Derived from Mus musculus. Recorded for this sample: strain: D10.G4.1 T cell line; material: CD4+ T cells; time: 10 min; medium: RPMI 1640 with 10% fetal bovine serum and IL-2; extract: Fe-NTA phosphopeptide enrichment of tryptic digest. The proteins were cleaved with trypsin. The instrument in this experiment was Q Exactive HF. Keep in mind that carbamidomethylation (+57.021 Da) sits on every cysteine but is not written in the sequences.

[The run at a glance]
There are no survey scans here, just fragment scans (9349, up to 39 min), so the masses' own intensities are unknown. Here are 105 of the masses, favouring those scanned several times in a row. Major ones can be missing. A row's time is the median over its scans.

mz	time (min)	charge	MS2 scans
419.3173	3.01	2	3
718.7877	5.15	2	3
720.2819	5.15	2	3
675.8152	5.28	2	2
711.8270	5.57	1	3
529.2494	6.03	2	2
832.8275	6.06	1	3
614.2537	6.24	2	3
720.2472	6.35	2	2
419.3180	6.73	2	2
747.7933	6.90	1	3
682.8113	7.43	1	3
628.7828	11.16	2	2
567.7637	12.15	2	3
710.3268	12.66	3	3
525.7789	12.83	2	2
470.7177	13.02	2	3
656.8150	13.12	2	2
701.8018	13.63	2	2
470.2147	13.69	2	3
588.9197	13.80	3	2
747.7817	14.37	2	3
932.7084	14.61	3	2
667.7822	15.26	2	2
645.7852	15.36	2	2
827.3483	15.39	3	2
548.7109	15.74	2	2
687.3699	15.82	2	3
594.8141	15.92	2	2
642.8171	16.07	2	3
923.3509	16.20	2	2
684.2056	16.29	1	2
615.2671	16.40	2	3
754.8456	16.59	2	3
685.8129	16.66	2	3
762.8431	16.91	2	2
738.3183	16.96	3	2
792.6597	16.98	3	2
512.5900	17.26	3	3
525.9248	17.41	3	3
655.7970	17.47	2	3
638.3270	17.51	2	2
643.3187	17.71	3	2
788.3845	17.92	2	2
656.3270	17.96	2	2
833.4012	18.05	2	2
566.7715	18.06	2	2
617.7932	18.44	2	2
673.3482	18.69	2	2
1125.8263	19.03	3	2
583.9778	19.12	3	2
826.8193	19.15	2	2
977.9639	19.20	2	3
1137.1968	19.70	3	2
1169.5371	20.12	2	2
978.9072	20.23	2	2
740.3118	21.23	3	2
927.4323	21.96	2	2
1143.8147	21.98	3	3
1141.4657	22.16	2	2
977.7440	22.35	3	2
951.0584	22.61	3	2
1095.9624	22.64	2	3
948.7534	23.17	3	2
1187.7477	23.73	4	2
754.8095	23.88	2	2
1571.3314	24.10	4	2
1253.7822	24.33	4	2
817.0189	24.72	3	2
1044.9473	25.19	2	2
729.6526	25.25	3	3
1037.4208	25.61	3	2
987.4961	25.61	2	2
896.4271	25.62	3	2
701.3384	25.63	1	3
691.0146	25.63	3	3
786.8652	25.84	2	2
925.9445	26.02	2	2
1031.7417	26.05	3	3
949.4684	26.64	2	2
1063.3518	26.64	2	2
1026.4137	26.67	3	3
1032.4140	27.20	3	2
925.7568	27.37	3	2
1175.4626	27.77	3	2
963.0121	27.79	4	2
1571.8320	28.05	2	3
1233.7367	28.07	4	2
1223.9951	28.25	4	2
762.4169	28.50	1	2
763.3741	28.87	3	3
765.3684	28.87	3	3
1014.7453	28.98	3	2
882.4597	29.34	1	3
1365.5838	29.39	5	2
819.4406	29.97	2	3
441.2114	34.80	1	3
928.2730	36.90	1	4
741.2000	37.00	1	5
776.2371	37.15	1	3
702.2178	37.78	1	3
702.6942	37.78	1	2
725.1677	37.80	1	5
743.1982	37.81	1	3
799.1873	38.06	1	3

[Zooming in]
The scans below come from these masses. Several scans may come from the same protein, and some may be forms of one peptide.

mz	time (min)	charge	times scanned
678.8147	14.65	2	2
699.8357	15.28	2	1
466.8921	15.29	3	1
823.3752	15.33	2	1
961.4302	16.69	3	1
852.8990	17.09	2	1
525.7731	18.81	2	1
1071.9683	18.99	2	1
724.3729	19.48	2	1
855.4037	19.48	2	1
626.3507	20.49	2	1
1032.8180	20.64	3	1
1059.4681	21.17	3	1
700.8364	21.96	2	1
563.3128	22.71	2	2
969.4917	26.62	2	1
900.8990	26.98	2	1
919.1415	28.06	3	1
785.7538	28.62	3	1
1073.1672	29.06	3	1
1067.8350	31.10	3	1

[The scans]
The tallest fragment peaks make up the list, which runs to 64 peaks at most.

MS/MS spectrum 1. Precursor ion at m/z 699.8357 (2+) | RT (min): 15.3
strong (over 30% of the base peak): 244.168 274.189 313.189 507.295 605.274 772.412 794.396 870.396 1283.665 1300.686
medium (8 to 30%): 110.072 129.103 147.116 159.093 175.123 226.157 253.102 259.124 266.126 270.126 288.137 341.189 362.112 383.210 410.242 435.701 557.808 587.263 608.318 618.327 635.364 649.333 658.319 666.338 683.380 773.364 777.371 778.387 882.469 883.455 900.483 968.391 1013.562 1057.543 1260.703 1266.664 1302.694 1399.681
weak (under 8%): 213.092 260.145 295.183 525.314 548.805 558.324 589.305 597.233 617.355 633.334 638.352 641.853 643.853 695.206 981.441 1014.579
Putative peptide: WTLQHQPPS[+79.9663]PK 99%
Protein: Tyrosine-protein phosphatase non-receptor type 7 (Ptpn7, Q8BUM3)
What each peak is: 147.116: y1 +K, 244.168: y2 +P, 605.274: y5 +PPS[+79.9663], 870.396: y7 +HQ, 435.701: y7^2, 288.137: b2 +WT, 666.338: b5 +LQH, 794.396: b6 +Q, 129.103: y1-H2O, 226.157: y2-H2O, 313.189: y3-H3PO4, 410.242: y4-H3PO4, 507.295: y5-H3PO4, 587.263: y5-H2O, 635.364: y6-H3PO4, 772.412: y7-H3PO4, 900.483: y8-H3PO4, 1013.562: y9-H3PO4, 557.808: y10-H3PO4^2, 270.126: b2-H2O, 383.210: b3-H2O, 777.371: b6-NH3, 260.145: a2, 266.126: internal QH, 362.112: internal PPS[+79.9663], 110.072: imm(H), 159.093: imm(W)

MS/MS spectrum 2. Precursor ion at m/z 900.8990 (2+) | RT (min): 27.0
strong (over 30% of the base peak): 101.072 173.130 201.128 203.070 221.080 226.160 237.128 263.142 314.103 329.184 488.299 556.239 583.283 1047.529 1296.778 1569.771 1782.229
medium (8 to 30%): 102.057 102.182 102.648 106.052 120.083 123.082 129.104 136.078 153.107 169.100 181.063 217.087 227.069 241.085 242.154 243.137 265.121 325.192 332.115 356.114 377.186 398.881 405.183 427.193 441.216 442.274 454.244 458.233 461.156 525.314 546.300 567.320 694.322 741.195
Putative peptide: TVQLTDLGVS[+79.9663]DLEEDS 80%; TVQLT[+79.9663]DLGVSDLEEDS 5%
The fragments leave the site open.
Protein: ATP-dependent RNA helicase DDX55 (Ddx55, Q6ZPL9)
What each peak is, taking the likeliest candidate: 106.052: y1 +S, 221.080: y2 +D, 329.184: b3 +TVQ, 442.274: b4 +L, 203.070: y2-H2O, 332.115: y3-H2O, 461.156: y4-H2O, 173.130: a2, 101.072: imm(Q)

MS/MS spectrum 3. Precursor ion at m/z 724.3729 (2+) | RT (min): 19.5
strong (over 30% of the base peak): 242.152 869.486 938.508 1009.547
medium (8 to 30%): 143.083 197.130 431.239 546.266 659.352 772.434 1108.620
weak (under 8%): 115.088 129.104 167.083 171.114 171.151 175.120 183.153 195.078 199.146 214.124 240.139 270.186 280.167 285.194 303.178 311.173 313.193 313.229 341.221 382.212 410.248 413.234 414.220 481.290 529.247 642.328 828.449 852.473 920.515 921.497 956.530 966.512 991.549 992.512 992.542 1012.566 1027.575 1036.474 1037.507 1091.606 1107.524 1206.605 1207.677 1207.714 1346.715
Putative peptide: AAVVAS[+79.9663]PLLDQQR 99%
Protein: Zinc finger CCCH domain-containing protein 13 (Zc3h13, E9Q784)
What each peak is: 175.120: y1 +R, 303.178: y2 +Q, 431.239: y3 +Q, 546.266: y4 +D, 659.352: y5 +L, 772.434: y6 +L, 869.486: y7 +P, 1107.524: y9 +AS[+79.9663], 1206.605: y10 +V, 143.083: b2 +AA, 242.152: b3 +V, 341.221: b4 +V, 529.247: y4-NH3, 642.328: y5-NH3, 852.473: y7-NH3, 938.508: y8-H3PO4, 1009.547: y9-H3PO4, 1108.620: y10-H3PO4, 1207.677: y11-H3PO4, 115.088: a2, 171.114: internal AV, 171.151: internal VV-CO, 199.146: internal VV

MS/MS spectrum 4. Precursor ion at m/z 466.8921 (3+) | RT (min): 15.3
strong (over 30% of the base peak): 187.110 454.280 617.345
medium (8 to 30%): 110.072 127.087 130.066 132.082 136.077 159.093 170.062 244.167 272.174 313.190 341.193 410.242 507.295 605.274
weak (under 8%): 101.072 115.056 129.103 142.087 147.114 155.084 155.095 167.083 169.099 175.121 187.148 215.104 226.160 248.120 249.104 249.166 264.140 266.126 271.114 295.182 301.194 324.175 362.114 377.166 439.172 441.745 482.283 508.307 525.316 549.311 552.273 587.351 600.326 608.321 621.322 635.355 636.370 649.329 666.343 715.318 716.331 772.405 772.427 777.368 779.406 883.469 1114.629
The same neutral mass as scan 1, at another charge and at about the same time. The peaks in common include scan 1's b5, y1, y2 and y5.
Putative peptide: WTLQHQPPS[+79.9663]PK 99%
Protein: Tyrosine-protein phosphatase non-receptor type 7 (Ptpn7, Q8BUM3)
What each peak is: 147.114: y1 +K, 244.167: y2 +P, 605.274: y5 +PPS[+79.9663], 666.343: b5, 129.103: y1-H2O, 313.190: y3-H3PO4, 410.242: y4-H3PO4, 507.295: y5-H3PO4, 635.355: y6-H3PO4, 715.318: y6-H2O, 772.405: y7-H3PO4, 777.368: b6-NH3, 362.114: internal PPS[+79.9663], 101.072: imm(Q), 110.072: imm(H), 159.093: imm(W)

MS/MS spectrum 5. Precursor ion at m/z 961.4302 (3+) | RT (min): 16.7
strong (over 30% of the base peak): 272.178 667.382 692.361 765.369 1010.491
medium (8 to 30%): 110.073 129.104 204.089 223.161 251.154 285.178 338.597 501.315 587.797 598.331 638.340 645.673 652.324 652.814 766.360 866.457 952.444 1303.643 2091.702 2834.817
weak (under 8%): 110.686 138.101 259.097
Putative peptide: not identified

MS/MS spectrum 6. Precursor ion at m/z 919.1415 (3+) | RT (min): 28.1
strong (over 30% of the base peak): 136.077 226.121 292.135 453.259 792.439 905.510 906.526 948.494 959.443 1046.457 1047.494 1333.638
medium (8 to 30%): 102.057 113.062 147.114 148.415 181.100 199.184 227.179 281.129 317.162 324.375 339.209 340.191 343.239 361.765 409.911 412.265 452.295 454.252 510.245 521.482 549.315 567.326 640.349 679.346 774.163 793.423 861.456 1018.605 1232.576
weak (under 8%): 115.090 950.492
Putative peptide: ILPQINPELLYQTSVSSQSFS[+79.9663]PVK 90%
Protein: MORC family CW-type zinc finger protein 3 (Morc3, F7BJB9)
What each peak is: 147.114: y1 +K, 343.239: y3 +PV, 510.245: y4 +S[+79.9663], 959.443: y8, 1046.457: y9 +S, 1232.576: y11 +SV, 1333.638: y12 +T, 227.179: b2 +IL, 452.295: b4 +PQ, 905.510: b8, 1018.605: b9 +L, 412.265: y4-H3PO4, 861.456: y8-H3PO4, 948.494: y9-H3PO4, 199.184: a2, 226.121: internal PQ, 292.135: internal YQ, 339.209: internal LPQ, 340.191: internal PEL, 679.346: internal PQINPE, 102.057: imm(E), 136.077: imm(Y)

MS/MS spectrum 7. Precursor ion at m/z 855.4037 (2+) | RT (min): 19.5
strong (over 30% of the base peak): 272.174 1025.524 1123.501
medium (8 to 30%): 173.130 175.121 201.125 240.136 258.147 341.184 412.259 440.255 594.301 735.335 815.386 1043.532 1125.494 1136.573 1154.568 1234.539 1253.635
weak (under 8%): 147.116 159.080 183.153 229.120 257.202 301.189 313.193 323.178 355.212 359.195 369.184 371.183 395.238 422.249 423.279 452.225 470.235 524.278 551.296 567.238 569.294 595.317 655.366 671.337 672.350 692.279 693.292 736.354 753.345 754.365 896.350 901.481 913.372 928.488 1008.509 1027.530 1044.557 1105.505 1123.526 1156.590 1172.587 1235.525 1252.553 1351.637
Putative peptide: SLGTVEPICSVNT[+79.9663]PR 95%
Protein: Tyrosine-protein phosphatase non-receptor type 7 (Ptpn7, Q8BUM3)
What each peak is: 175.121: y1 +R, 272.174: y2 +P, 567.238: y4 +NT[+79.9663], 753.345: y6 +SV, 913.372: y7 +C, 1123.501: y9 +PI, 1252.553: y10 +E, 1351.637: y11 +V, 201.125: b2 +SL, 258.147: b3 +G, 359.195: b4 +T, 355.212: y3-H3PO4, 655.366: y6-H3PO4, 735.335: y6-H2O, 815.386: y7-H3PO4, 896.350: y7-NH3, 928.488: y8-H3PO4, 1025.524: y9-H3PO4, 1105.505: y9-H2O, 1154.568: y10-H3PO4, 1234.539: y10-H2O, 1235.525: y10-NH3, 1253.635: y11-H3PO4, 240.136: b3-H2O, 341.184: b4-H2O, 440.255: b5-H2O, 569.294: b6-H2O, 173.130: a2, 229.120: internal VE

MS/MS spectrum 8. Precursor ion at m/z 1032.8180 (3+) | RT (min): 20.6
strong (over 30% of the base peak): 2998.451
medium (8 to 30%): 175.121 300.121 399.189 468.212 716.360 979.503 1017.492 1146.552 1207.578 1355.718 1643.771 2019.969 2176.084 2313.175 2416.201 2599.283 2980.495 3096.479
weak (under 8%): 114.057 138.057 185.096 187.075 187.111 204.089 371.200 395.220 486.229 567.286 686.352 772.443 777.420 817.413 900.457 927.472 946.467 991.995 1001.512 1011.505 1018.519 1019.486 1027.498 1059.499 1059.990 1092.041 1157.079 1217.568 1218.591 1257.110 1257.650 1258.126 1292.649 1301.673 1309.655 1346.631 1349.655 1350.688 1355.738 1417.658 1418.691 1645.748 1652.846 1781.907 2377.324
Putative peptide: [+42.0106]-AADVSVTHRPPLS[+79.9663]PEAEAEAETPETVDR 99%
Protein: Ribonucleoprotein PTB-binding 1 (Raver1, Q9CW46)
What each peak is: 175.121: y1 +R, 716.360: y6, 817.413: y7 +T, 946.467: y8 +E, 1017.492: y9 +A, 1146.552: y10 +E, 1217.568: y11 +A, 1346.631: y12 +E, 1417.658: y13 +A, 1643.771: y15 +PE, 1349.655: y24^2, 114.057: b1 +[+42.0106]-A, 185.096: b2 +A, 300.121: b3 +D, 399.189: b4 +V, 486.229: b5 +S, 686.352: b7 +VT, 979.503: b9 +HR, 371.200: y3-H2O, 2019.969: y19-H3PO4, 2176.084: y20-H3PO4, 2313.175: y21-H3PO4, 1157.079: y21-H3PO4^2, 1207.578: y22-H3PO4^2, 1257.110: y23-H3PO4^2, 468.212: b5-H2O, 567.286: b6-H2O, 1355.718: b13-H3PO4, 1652.846: b16-H3PO4, 1781.907: b17-H3PO4, 187.075: internal AD, 187.111: internal VS, 395.220: internal THR

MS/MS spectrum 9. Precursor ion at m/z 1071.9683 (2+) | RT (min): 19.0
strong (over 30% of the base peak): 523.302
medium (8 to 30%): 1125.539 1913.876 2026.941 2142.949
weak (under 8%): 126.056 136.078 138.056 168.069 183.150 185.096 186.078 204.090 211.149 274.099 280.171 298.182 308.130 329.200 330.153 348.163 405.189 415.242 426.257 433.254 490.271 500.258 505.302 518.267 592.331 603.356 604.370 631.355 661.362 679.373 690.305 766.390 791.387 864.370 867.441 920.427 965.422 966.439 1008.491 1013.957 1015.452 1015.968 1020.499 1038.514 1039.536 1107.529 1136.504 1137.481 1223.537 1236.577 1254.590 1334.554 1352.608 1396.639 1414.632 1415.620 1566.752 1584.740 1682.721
Putative peptide: LPSYGLCESGNTSSS[+79.9663]PPGPR 99%
Protein: Calcium-binding and coiled-coil domain-containing protein 1 (Calcoco1, Q8CGU1)
What each peak is: 329.200: y3 +GPR, 426.257: y4 +P, 523.302: y5 +P, 690.305: y6 +S[+79.9663], 864.370: y8 +SS, 965.422: y9 +T, 1682.721: y16, 211.149: b2 +LP, 298.182: b3 +S, 518.267: b5 +YG, 631.355: b6 +L, 791.387: b7 +C, 920.427: b8 +E, 592.331: y6-H3PO4, 766.390: y8-H3PO4, 867.441: y9-H3PO4, 1038.514: y11-H3PO4, 1125.539: y12-H3PO4, 1254.590: y13-H3PO4, 1334.554: y13-H2O, 1414.632: y14-H3PO4, 1584.740: y16-H3PO4, 966.439: y19-H3PO4^2, 280.171: b3-H2O, 500.258: b5-H2O, 183.150: a2, 490.271: a5, 603.356: a6, 2142.949: parent, 185.096: internal PS, 308.130: internal SYG, 348.163: internal PSY, 136.078: imm(Y)

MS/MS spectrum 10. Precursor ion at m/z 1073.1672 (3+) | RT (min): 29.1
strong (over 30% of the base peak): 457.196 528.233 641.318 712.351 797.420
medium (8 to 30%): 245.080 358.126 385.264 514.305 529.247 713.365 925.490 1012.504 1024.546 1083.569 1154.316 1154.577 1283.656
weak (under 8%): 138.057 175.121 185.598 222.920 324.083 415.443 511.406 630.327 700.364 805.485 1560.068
Putative peptide: [+42.0106]-ADEVALALQAAGS[+79.9663]PSAAAAM[+15.9949]EAASQPADEPLR 70%; [+42.0106]-ADEVALALQAAGSPS[+79.9663]AAAAM[+15.9949]EAASQPADEPLR 15%
The fragments leave the site open.
Protein: NAD-dependent protein deacetylase sirtuin-1 (Sirt1, Q923E4)
What each peak is, taking the likeliest candidate: 175.121: y1 +R, 385.264: y3 +PL, 514.305: y4 +E, 700.364: y6 +AD, 797.420: y7 +P, 925.490: y8 +Q, 1012.504: y9 +S, 1083.569: y10 +A, 1154.577: y11 +A, 358.126: b3 +[+42.0106]-ADE, 457.196: b4 +V, 528.233: b5 +A, 641.318: b6 +L, 712.351: b7 +A, 1024.546: b10 +LQA, 245.080: internal DE

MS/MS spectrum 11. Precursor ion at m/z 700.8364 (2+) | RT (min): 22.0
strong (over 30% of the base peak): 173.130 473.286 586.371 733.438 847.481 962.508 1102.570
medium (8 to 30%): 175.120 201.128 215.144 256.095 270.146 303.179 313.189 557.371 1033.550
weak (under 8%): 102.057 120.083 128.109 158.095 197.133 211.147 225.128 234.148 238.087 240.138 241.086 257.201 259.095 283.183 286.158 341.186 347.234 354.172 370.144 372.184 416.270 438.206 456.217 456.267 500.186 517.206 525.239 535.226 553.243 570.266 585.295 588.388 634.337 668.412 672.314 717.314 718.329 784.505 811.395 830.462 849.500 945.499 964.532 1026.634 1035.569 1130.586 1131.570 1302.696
Putative peptide: SLS[+79.9663]ADNFIGIQR 99%
Protein: Cyclin-Y-like protein 1 (Ccnyl1, D3YUJ3)
What each peak is: 175.120: y1 +R, 303.179: y2 +Q, 473.286: y4 +GI, 586.371: y5 +I, 733.438: y6 +F, 847.481: y7 +N, 962.508: y8 +D, 1033.550: y9 +A, 201.128: b2 +SL, 158.095: y1-NH3, 830.462: y7-NH3, 1102.570: y10-H3PO4, 270.146: b3-H3PO4, 341.186: b4-H3PO4, 456.217: b5-H3PO4, 173.130: a2, 120.083: imm(F)

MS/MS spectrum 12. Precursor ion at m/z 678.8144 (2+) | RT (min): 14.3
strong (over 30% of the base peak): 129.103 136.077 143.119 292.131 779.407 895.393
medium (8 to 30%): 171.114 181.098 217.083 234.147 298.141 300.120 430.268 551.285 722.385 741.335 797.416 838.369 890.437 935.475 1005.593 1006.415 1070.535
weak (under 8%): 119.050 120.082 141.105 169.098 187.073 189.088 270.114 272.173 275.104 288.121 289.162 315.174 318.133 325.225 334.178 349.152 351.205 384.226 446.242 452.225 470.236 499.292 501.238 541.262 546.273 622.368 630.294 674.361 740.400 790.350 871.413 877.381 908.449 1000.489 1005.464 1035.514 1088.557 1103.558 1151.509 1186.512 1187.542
Putative peptide: AVYQGPGSS[+79.9663]PVKS 90%; AVYQGPGS[+79.9663]SPVKS 5%
The fragments leave the site open.
Protein: Catechol O-methyltransferase (Comt, O88587)
What each peak is, taking the likeliest candidate: 234.147: y2 +KS, 430.268: y4 +PV, 838.369: y8, 895.393: y9 +G, 1186.512: y11 +YQ, 171.114: b2 +AV, 334.178: b3 +Y, 499.292: y5-H3PO4, 740.400: y8-H3PO4, 797.416: y9-H3PO4, 877.381: y9-H2O, 1088.557: y11-H3PO4, 501.238: b5-H2O, 1006.415: b10-H2O, 143.119: a2, 292.131: internal YQ, 325.225: internal PVK, 349.152: internal YQG, 136.077: imm(Y)

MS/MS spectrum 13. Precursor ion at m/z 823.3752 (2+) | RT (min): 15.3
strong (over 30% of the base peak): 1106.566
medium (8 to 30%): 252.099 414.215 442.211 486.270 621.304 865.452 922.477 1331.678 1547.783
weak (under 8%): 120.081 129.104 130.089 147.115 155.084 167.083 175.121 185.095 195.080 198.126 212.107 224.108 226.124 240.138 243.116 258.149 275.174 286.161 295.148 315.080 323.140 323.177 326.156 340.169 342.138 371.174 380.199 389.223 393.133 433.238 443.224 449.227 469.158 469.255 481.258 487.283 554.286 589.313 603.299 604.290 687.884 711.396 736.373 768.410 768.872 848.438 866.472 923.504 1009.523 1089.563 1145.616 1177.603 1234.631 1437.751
Putative peptide: FS[+79.9663]PGAPSGPGPQPNQK 99%
Protein: Zyxin (Zyx, Q62523)
What each peak is: 147.115: y1 +K, 275.174: y2 +Q, 389.223: y3 +N, 486.270: y4 +P, 711.396: y6 +PQ, 768.410: y7 +G, 865.452: y8 +P, 433.238: y8^2, 922.477: y9 +G, 1009.523: y10 +S, 1106.566: y11 +P, 1177.603: y12 +A, 589.313: y12^2, 1234.631: y13 +G, 1331.678: y14 +P, 315.080: b2 +FS[+79.9663], 469.158: b4 +PG, 129.104: y1-H2O, 130.089: y1-NH3, 258.149: y2-NH3, 848.438: y8-NH3, 1089.563: y11-NH3, 371.174: b4-H3PO4, 442.211: b5-H3PO4, 155.084: internal PG, 167.083: internal PS-H2O, 185.095: internal PS, 212.107: internal PN, 323.177: internal PQP, 380.199: internal PGPQ, 120.081: imm(F)

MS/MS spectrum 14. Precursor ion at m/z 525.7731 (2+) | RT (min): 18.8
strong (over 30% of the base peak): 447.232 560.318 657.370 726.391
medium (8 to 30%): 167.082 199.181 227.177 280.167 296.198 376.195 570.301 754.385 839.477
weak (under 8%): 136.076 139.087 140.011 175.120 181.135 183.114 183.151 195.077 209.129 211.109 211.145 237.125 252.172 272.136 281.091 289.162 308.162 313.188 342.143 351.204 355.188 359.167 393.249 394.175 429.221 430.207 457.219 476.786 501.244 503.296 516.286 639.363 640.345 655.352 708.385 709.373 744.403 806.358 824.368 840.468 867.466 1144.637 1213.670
Putative peptide: LLS[+79.9663]PIASNR 99%
Protein: Ribonucleoprotein PTB-binding 1 (Raver1, Q9CW46)
What each peak is: 175.120: y1 +R, 289.162: y2 +N, 376.195: y3 +S, 447.232: y4 +A, 560.318: y5 +I, 657.370: y6 +P, 824.368: y7 +S[+79.9663], 227.177: b2 +LL, 394.175: b3 +S[+79.9663], 272.136: y2-NH3, 359.167: y3-NH3, 429.221: y4-H2O, 430.207: y4-NH3, 639.363: y6-H2O, 640.345: y6-NH3, 726.391: y7-H3PO4, 806.358: y7-H2O, 839.477: y8-H3PO4, 296.198: b3-H3PO4, 393.249: b4-H3PO4, 199.181: a2, 476.786: parent-H3PO4^2, 183.151: internal PI-CO, 211.145: internal PI, 281.091: internal LS[+79.9663]

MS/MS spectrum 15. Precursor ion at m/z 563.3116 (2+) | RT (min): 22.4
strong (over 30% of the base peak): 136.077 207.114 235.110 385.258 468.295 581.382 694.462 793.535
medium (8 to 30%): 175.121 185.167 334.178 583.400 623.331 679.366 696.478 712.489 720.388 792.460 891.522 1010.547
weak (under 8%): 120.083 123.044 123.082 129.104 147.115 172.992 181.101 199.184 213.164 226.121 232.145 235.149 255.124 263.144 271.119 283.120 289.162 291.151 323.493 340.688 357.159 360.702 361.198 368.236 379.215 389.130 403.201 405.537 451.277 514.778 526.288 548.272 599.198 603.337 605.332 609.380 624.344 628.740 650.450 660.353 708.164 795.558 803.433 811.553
Putative peptide: AYVLIT[+79.9663]PLR 98%
Protein: Mis18-binding protein 1 (Mis18bp1, Q80WQ8)
What each peak is: 175.121: y1 +R, 385.258: y3 +PL, 679.366: y5 +IT[+79.9663], 792.460: y6 +L, 891.522: y7 +V, 235.110: b2 +AY, 334.178: b3 +V, 368.236: y3-NH3, 468.295: y4-H3PO4, 548.272: y4-H2O, 581.382: y5-H3PO4, 694.462: y6-H3PO4, 793.535: y7-H3PO4, 207.114: a2, 185.167: internal VL-CO, 213.164: internal VL, 263.144: internal YV, 136.077: imm(Y)

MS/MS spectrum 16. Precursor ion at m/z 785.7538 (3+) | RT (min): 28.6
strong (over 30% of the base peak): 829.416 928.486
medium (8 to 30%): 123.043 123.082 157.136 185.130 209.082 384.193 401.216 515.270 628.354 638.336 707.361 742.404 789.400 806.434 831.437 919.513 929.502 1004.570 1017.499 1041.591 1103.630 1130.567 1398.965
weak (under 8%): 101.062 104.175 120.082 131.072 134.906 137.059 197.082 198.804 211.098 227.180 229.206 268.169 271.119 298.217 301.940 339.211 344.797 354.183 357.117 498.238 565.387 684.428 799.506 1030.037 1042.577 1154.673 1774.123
Putative peptide: IAIPGLAGAGNS[+79.9663]VLLVSNLNPER 90%
Protein: Polypyrimidine tract-binding protein 1 (Ptbp1, P17225)
What each peak is: 401.216: y3 +PER, 515.270: y4 +N, 628.354: y5 +L, 829.416: y7 +SN, 928.486: y8 +V, 1041.591: y9 +L, 1154.673: y10 +L, 185.130: b2 +IA, 298.217: b3 +I, 384.193: y3-NH3, 498.238: y4-NH3, 1004.570: b12-H3PO4, 1103.630: b13-H3PO4, 157.136: a2, 268.169: internal IPG

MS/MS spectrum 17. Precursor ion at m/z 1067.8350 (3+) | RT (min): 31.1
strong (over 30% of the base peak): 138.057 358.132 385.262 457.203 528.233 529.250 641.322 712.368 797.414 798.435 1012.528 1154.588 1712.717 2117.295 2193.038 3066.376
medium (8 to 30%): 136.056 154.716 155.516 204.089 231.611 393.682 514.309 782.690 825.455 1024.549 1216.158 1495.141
Putative peptide: [+42.0106]-ADEVALALQAAGS[+79.9663]PSAAAAMEAASQPADEPLR 75%; [+42.0106]-ADEVALALQAAGSPS[+79.9663]AAAAMEAASQPADEPLR 15%
The fragments leave the site open.
Protein: NAD-dependent protein deacetylase sirtuin-1 (Sirt1, Q923E4)
What each peak is, taking the likeliest candidate: 385.262: y3 +PLR, 514.309: y4 +E, 797.414: y7 +PAD, 1012.528: y9 +SQ, 1154.588: y11 +AA, 358.132: b3 +[+42.0106]-ADE, 457.203: b4 +V, 528.233: b5 +A, 641.322: b6 +L, 712.368: b7 +A, 825.455: b8 +L, 1024.549: b10 +QA

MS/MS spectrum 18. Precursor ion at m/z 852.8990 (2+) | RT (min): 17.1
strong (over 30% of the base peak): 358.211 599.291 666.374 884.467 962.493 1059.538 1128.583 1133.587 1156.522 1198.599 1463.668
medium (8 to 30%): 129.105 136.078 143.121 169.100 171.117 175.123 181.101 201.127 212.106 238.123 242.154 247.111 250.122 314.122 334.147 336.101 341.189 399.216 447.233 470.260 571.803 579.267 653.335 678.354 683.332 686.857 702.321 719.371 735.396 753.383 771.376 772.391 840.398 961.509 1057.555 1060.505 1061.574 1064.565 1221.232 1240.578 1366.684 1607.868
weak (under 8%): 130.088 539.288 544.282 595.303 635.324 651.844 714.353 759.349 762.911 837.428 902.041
Putative peptide: GIAPAS[+79.9663]PM[+15.9949]LGNAGNPNK 90%
Protein: MAP/microtubule affinity-regulating kinase 3 (Mark3, Q03141)
What each peak is: 358.211: y3 +PNK, 714.353: y7, 771.376: y8 +G, 884.467: y9 +L, 1463.668: y14, 171.117: b2 +GI, 242.154: b3 +A, 129.105: y1-H2O, 130.088: y1-NH3, 341.189: y3-NH3, 599.291: y12-H3PO4^2, 683.332: y14-H3PO4^2, 143.121: a2

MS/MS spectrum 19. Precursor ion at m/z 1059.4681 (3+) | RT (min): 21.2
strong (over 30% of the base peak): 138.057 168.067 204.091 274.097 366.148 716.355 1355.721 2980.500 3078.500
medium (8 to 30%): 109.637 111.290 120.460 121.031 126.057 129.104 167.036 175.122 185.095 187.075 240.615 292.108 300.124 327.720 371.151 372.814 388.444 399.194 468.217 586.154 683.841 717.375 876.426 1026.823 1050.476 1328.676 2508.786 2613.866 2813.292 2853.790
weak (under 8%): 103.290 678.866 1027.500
Against scan 8, the neutral mass is about 79.95 Da heavier. Shared peaks include that scan's b2, b3, b4 and y1.
Putative peptide: [+42.0106]-AADVS[+79.9663]VTHRPPLSPEAEAEAET[+79.9663]PETVDR 55%; [+42.0106]-AADVS[+79.9663]VTHRPPLSPEAEAEAETPET[+79.9663]VDR 10%; [+42.0106]-AADVSVT[+79.9663]HRPPLSPEAEAEAET[+79.9663]PETVDR 5%; [+42.0106]-AADVSVTHRPPLS[+79.9663]PEAEAEAET[+79.9663]PETVDR 5%
The fragments leave the site open.
Protein: Ribonucleoprotein PTB-binding 1 (Raver1, Q9CW46)
What each peak is, taking the likeliest candidate: 175.122: y1 +R, 185.095: b2 +[+42.0106]-AA, 300.124: b3 +D, 399.194: b4 +V, 683.841: b12^2, 1050.476: y19-H2O^2, 468.217: b5-H3PO4, 1355.721: b13-H3PO4, 1026.823: parent-H3PO4^3, 366.148: internal VS[+79.9663]V

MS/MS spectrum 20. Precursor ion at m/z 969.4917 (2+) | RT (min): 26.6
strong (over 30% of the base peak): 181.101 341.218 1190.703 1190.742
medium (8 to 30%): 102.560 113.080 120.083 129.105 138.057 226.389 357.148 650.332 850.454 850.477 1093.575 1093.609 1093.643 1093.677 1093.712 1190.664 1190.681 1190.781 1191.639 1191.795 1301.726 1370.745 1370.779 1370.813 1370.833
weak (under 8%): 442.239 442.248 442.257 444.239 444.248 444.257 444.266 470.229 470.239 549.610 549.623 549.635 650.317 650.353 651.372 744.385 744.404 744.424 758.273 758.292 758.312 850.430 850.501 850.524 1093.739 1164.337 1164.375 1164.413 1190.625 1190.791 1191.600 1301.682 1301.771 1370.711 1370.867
Putative peptide: DSGPLPT[+79.9663]PPGVSLLGEPPK 90%
Protein: Ribonucleoprotein PTB-binding 1 (Raver1, Q9CW46)
What each peak is: 341.218: y3 +PPK, 1093.609: y11, 1190.681: y12 +P, 470.229: b5, 1370.779: y14-H3PO4, 650.317: b7-H3PO4, 1370.745: b15-H3PO4

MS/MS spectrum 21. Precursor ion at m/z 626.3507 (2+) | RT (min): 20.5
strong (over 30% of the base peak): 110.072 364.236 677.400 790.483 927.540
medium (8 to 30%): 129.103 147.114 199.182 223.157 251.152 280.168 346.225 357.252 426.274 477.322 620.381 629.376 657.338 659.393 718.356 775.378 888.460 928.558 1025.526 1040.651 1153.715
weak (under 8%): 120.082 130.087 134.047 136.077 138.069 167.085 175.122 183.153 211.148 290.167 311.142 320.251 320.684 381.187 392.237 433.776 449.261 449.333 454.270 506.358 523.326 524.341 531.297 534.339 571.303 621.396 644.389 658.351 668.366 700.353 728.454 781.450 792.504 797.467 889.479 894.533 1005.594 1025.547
Putative peptide: LLHLGPPS[+79.9663]PLK 99%
Protein: Securin (Pttg1, Q9CQJ7)
What each peak is: 147.114: y1 +K, 357.252: y3 +PL, 718.356: y6 +PPS[+79.9663], 775.378: y7 +G, 888.460: y8 +L, 1025.526: y9 +H, 364.236: b3 +LLH, 477.322: b4 +L, 534.339: b5 +G, 728.454: b7 +PP, 129.103: y1-H2O, 130.087: y1-NH3, 426.274: y4-H3PO4, 523.326: y5-H3PO4, 620.381: y6-H3PO4, 700.353: y6-H2O, 677.400: y7-H3PO4, 790.483: y8-H3PO4, 927.540: y9-H3PO4, 346.225: b3-H2O, 797.467: b8-H3PO4, 894.533: b9-H3PO4, 199.182: a2, 223.157: internal LH-CO, 251.152: internal LH, 110.072: imm(H)

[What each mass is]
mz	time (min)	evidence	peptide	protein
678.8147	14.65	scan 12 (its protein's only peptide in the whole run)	AVYQGPGSS[+79.9663]PVKS (site uncertain)	Comt (rests on one peptide)
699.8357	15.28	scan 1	WTLQHQPPS[+79.9663]PK	Ptpn7
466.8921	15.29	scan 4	WTLQHQPPS[+79.9663]PK	Ptpn7
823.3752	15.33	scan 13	FS[+79.9663]PGAPSGPGPQPNQK	Zyx
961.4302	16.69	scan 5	unassigned	-
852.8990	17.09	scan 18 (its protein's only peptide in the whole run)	GIAPAS[+79.9663]PM[+15.9949]LGNAGNPNK	Mark3 (rests on one peptide)
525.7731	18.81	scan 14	LLS[+79.9663]PIASNR	Raver1
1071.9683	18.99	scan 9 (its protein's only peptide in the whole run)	LPSYGLCESGNTSSS[+79.9663]PPGPR	Calcoco1 (rests on one peptide)
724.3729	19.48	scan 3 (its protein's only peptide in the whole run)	AAVVAS[+79.9663]PLLDQQR	Zc3h13 (rests on one peptide)
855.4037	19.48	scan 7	SLGTVEPICSVNT[+79.9663]PR	Ptpn7
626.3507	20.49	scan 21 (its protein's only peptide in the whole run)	LLHLGPPS[+79.9663]PLK	Pttg1 (rests on one peptide)
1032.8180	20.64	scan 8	[+42.0106]-AADVSVTHRPPLS[+79.9663]PEAEAEAETPETVDR	Raver1
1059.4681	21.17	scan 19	[+42.0106]-AADVS[+79.9663]VTHRPPLSPEAEAEAET[+79.9663]PETVDR (site uncertain)	Raver1
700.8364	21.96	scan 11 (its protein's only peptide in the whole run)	SLS[+79.9663]ADNFIGIQR	Ccnyl1 (rests on one peptide)
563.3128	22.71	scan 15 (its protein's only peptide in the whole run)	AYVLIT[+79.9663]PLR	Mis18bp1 (rests on one peptide)
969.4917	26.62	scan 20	DSGPLPT[+79.9663]PPGVSLLGEPPK	Raver1
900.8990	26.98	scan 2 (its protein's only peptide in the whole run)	TVQLTDLGVS[+79.9663]DLEEDS (site uncertain)	Ddx55 (rests on one peptide)
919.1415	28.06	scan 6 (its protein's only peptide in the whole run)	ILPQINPELLYQTSVSSQSFS[+79.9663]PVK	Morc3 (rests on one peptide)
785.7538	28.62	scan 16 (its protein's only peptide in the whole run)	IAIPGLAGAGNS[+79.9663]VLLVSNLNPER	Ptbp1 (rests on one peptide)
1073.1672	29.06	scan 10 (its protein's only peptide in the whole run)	[+42.0106]-ADEVALALQAAGS[+79.9663]PSAAAAM[+15.9949]EAASQPADEPLR (site uncertain)	Sirt1 (rests on one peptide)
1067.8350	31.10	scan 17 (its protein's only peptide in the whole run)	[+42.0106]-ADEVALALQAAGS[+79.9663]PSAAAAMEAASQPADEPLR (site uncertain)	Sirt1 (rests on one peptide)

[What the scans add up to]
- Scans 1, 4 and 7: 2 peptides of Tyrosine-protein phosphatase non-receptor type 7 (Ptpn7, Q8BUM3). These scans cover residues 54-68 and 85-95 of its 359 residues.
- Scans 8, 14, 19 and 20: 3 peptides of Ribonucleoprotein PTB-binding 1 (Raver1, Q9CW46). These scans cover residues 2-29, 488-506 and 574-582 of its 748 residues.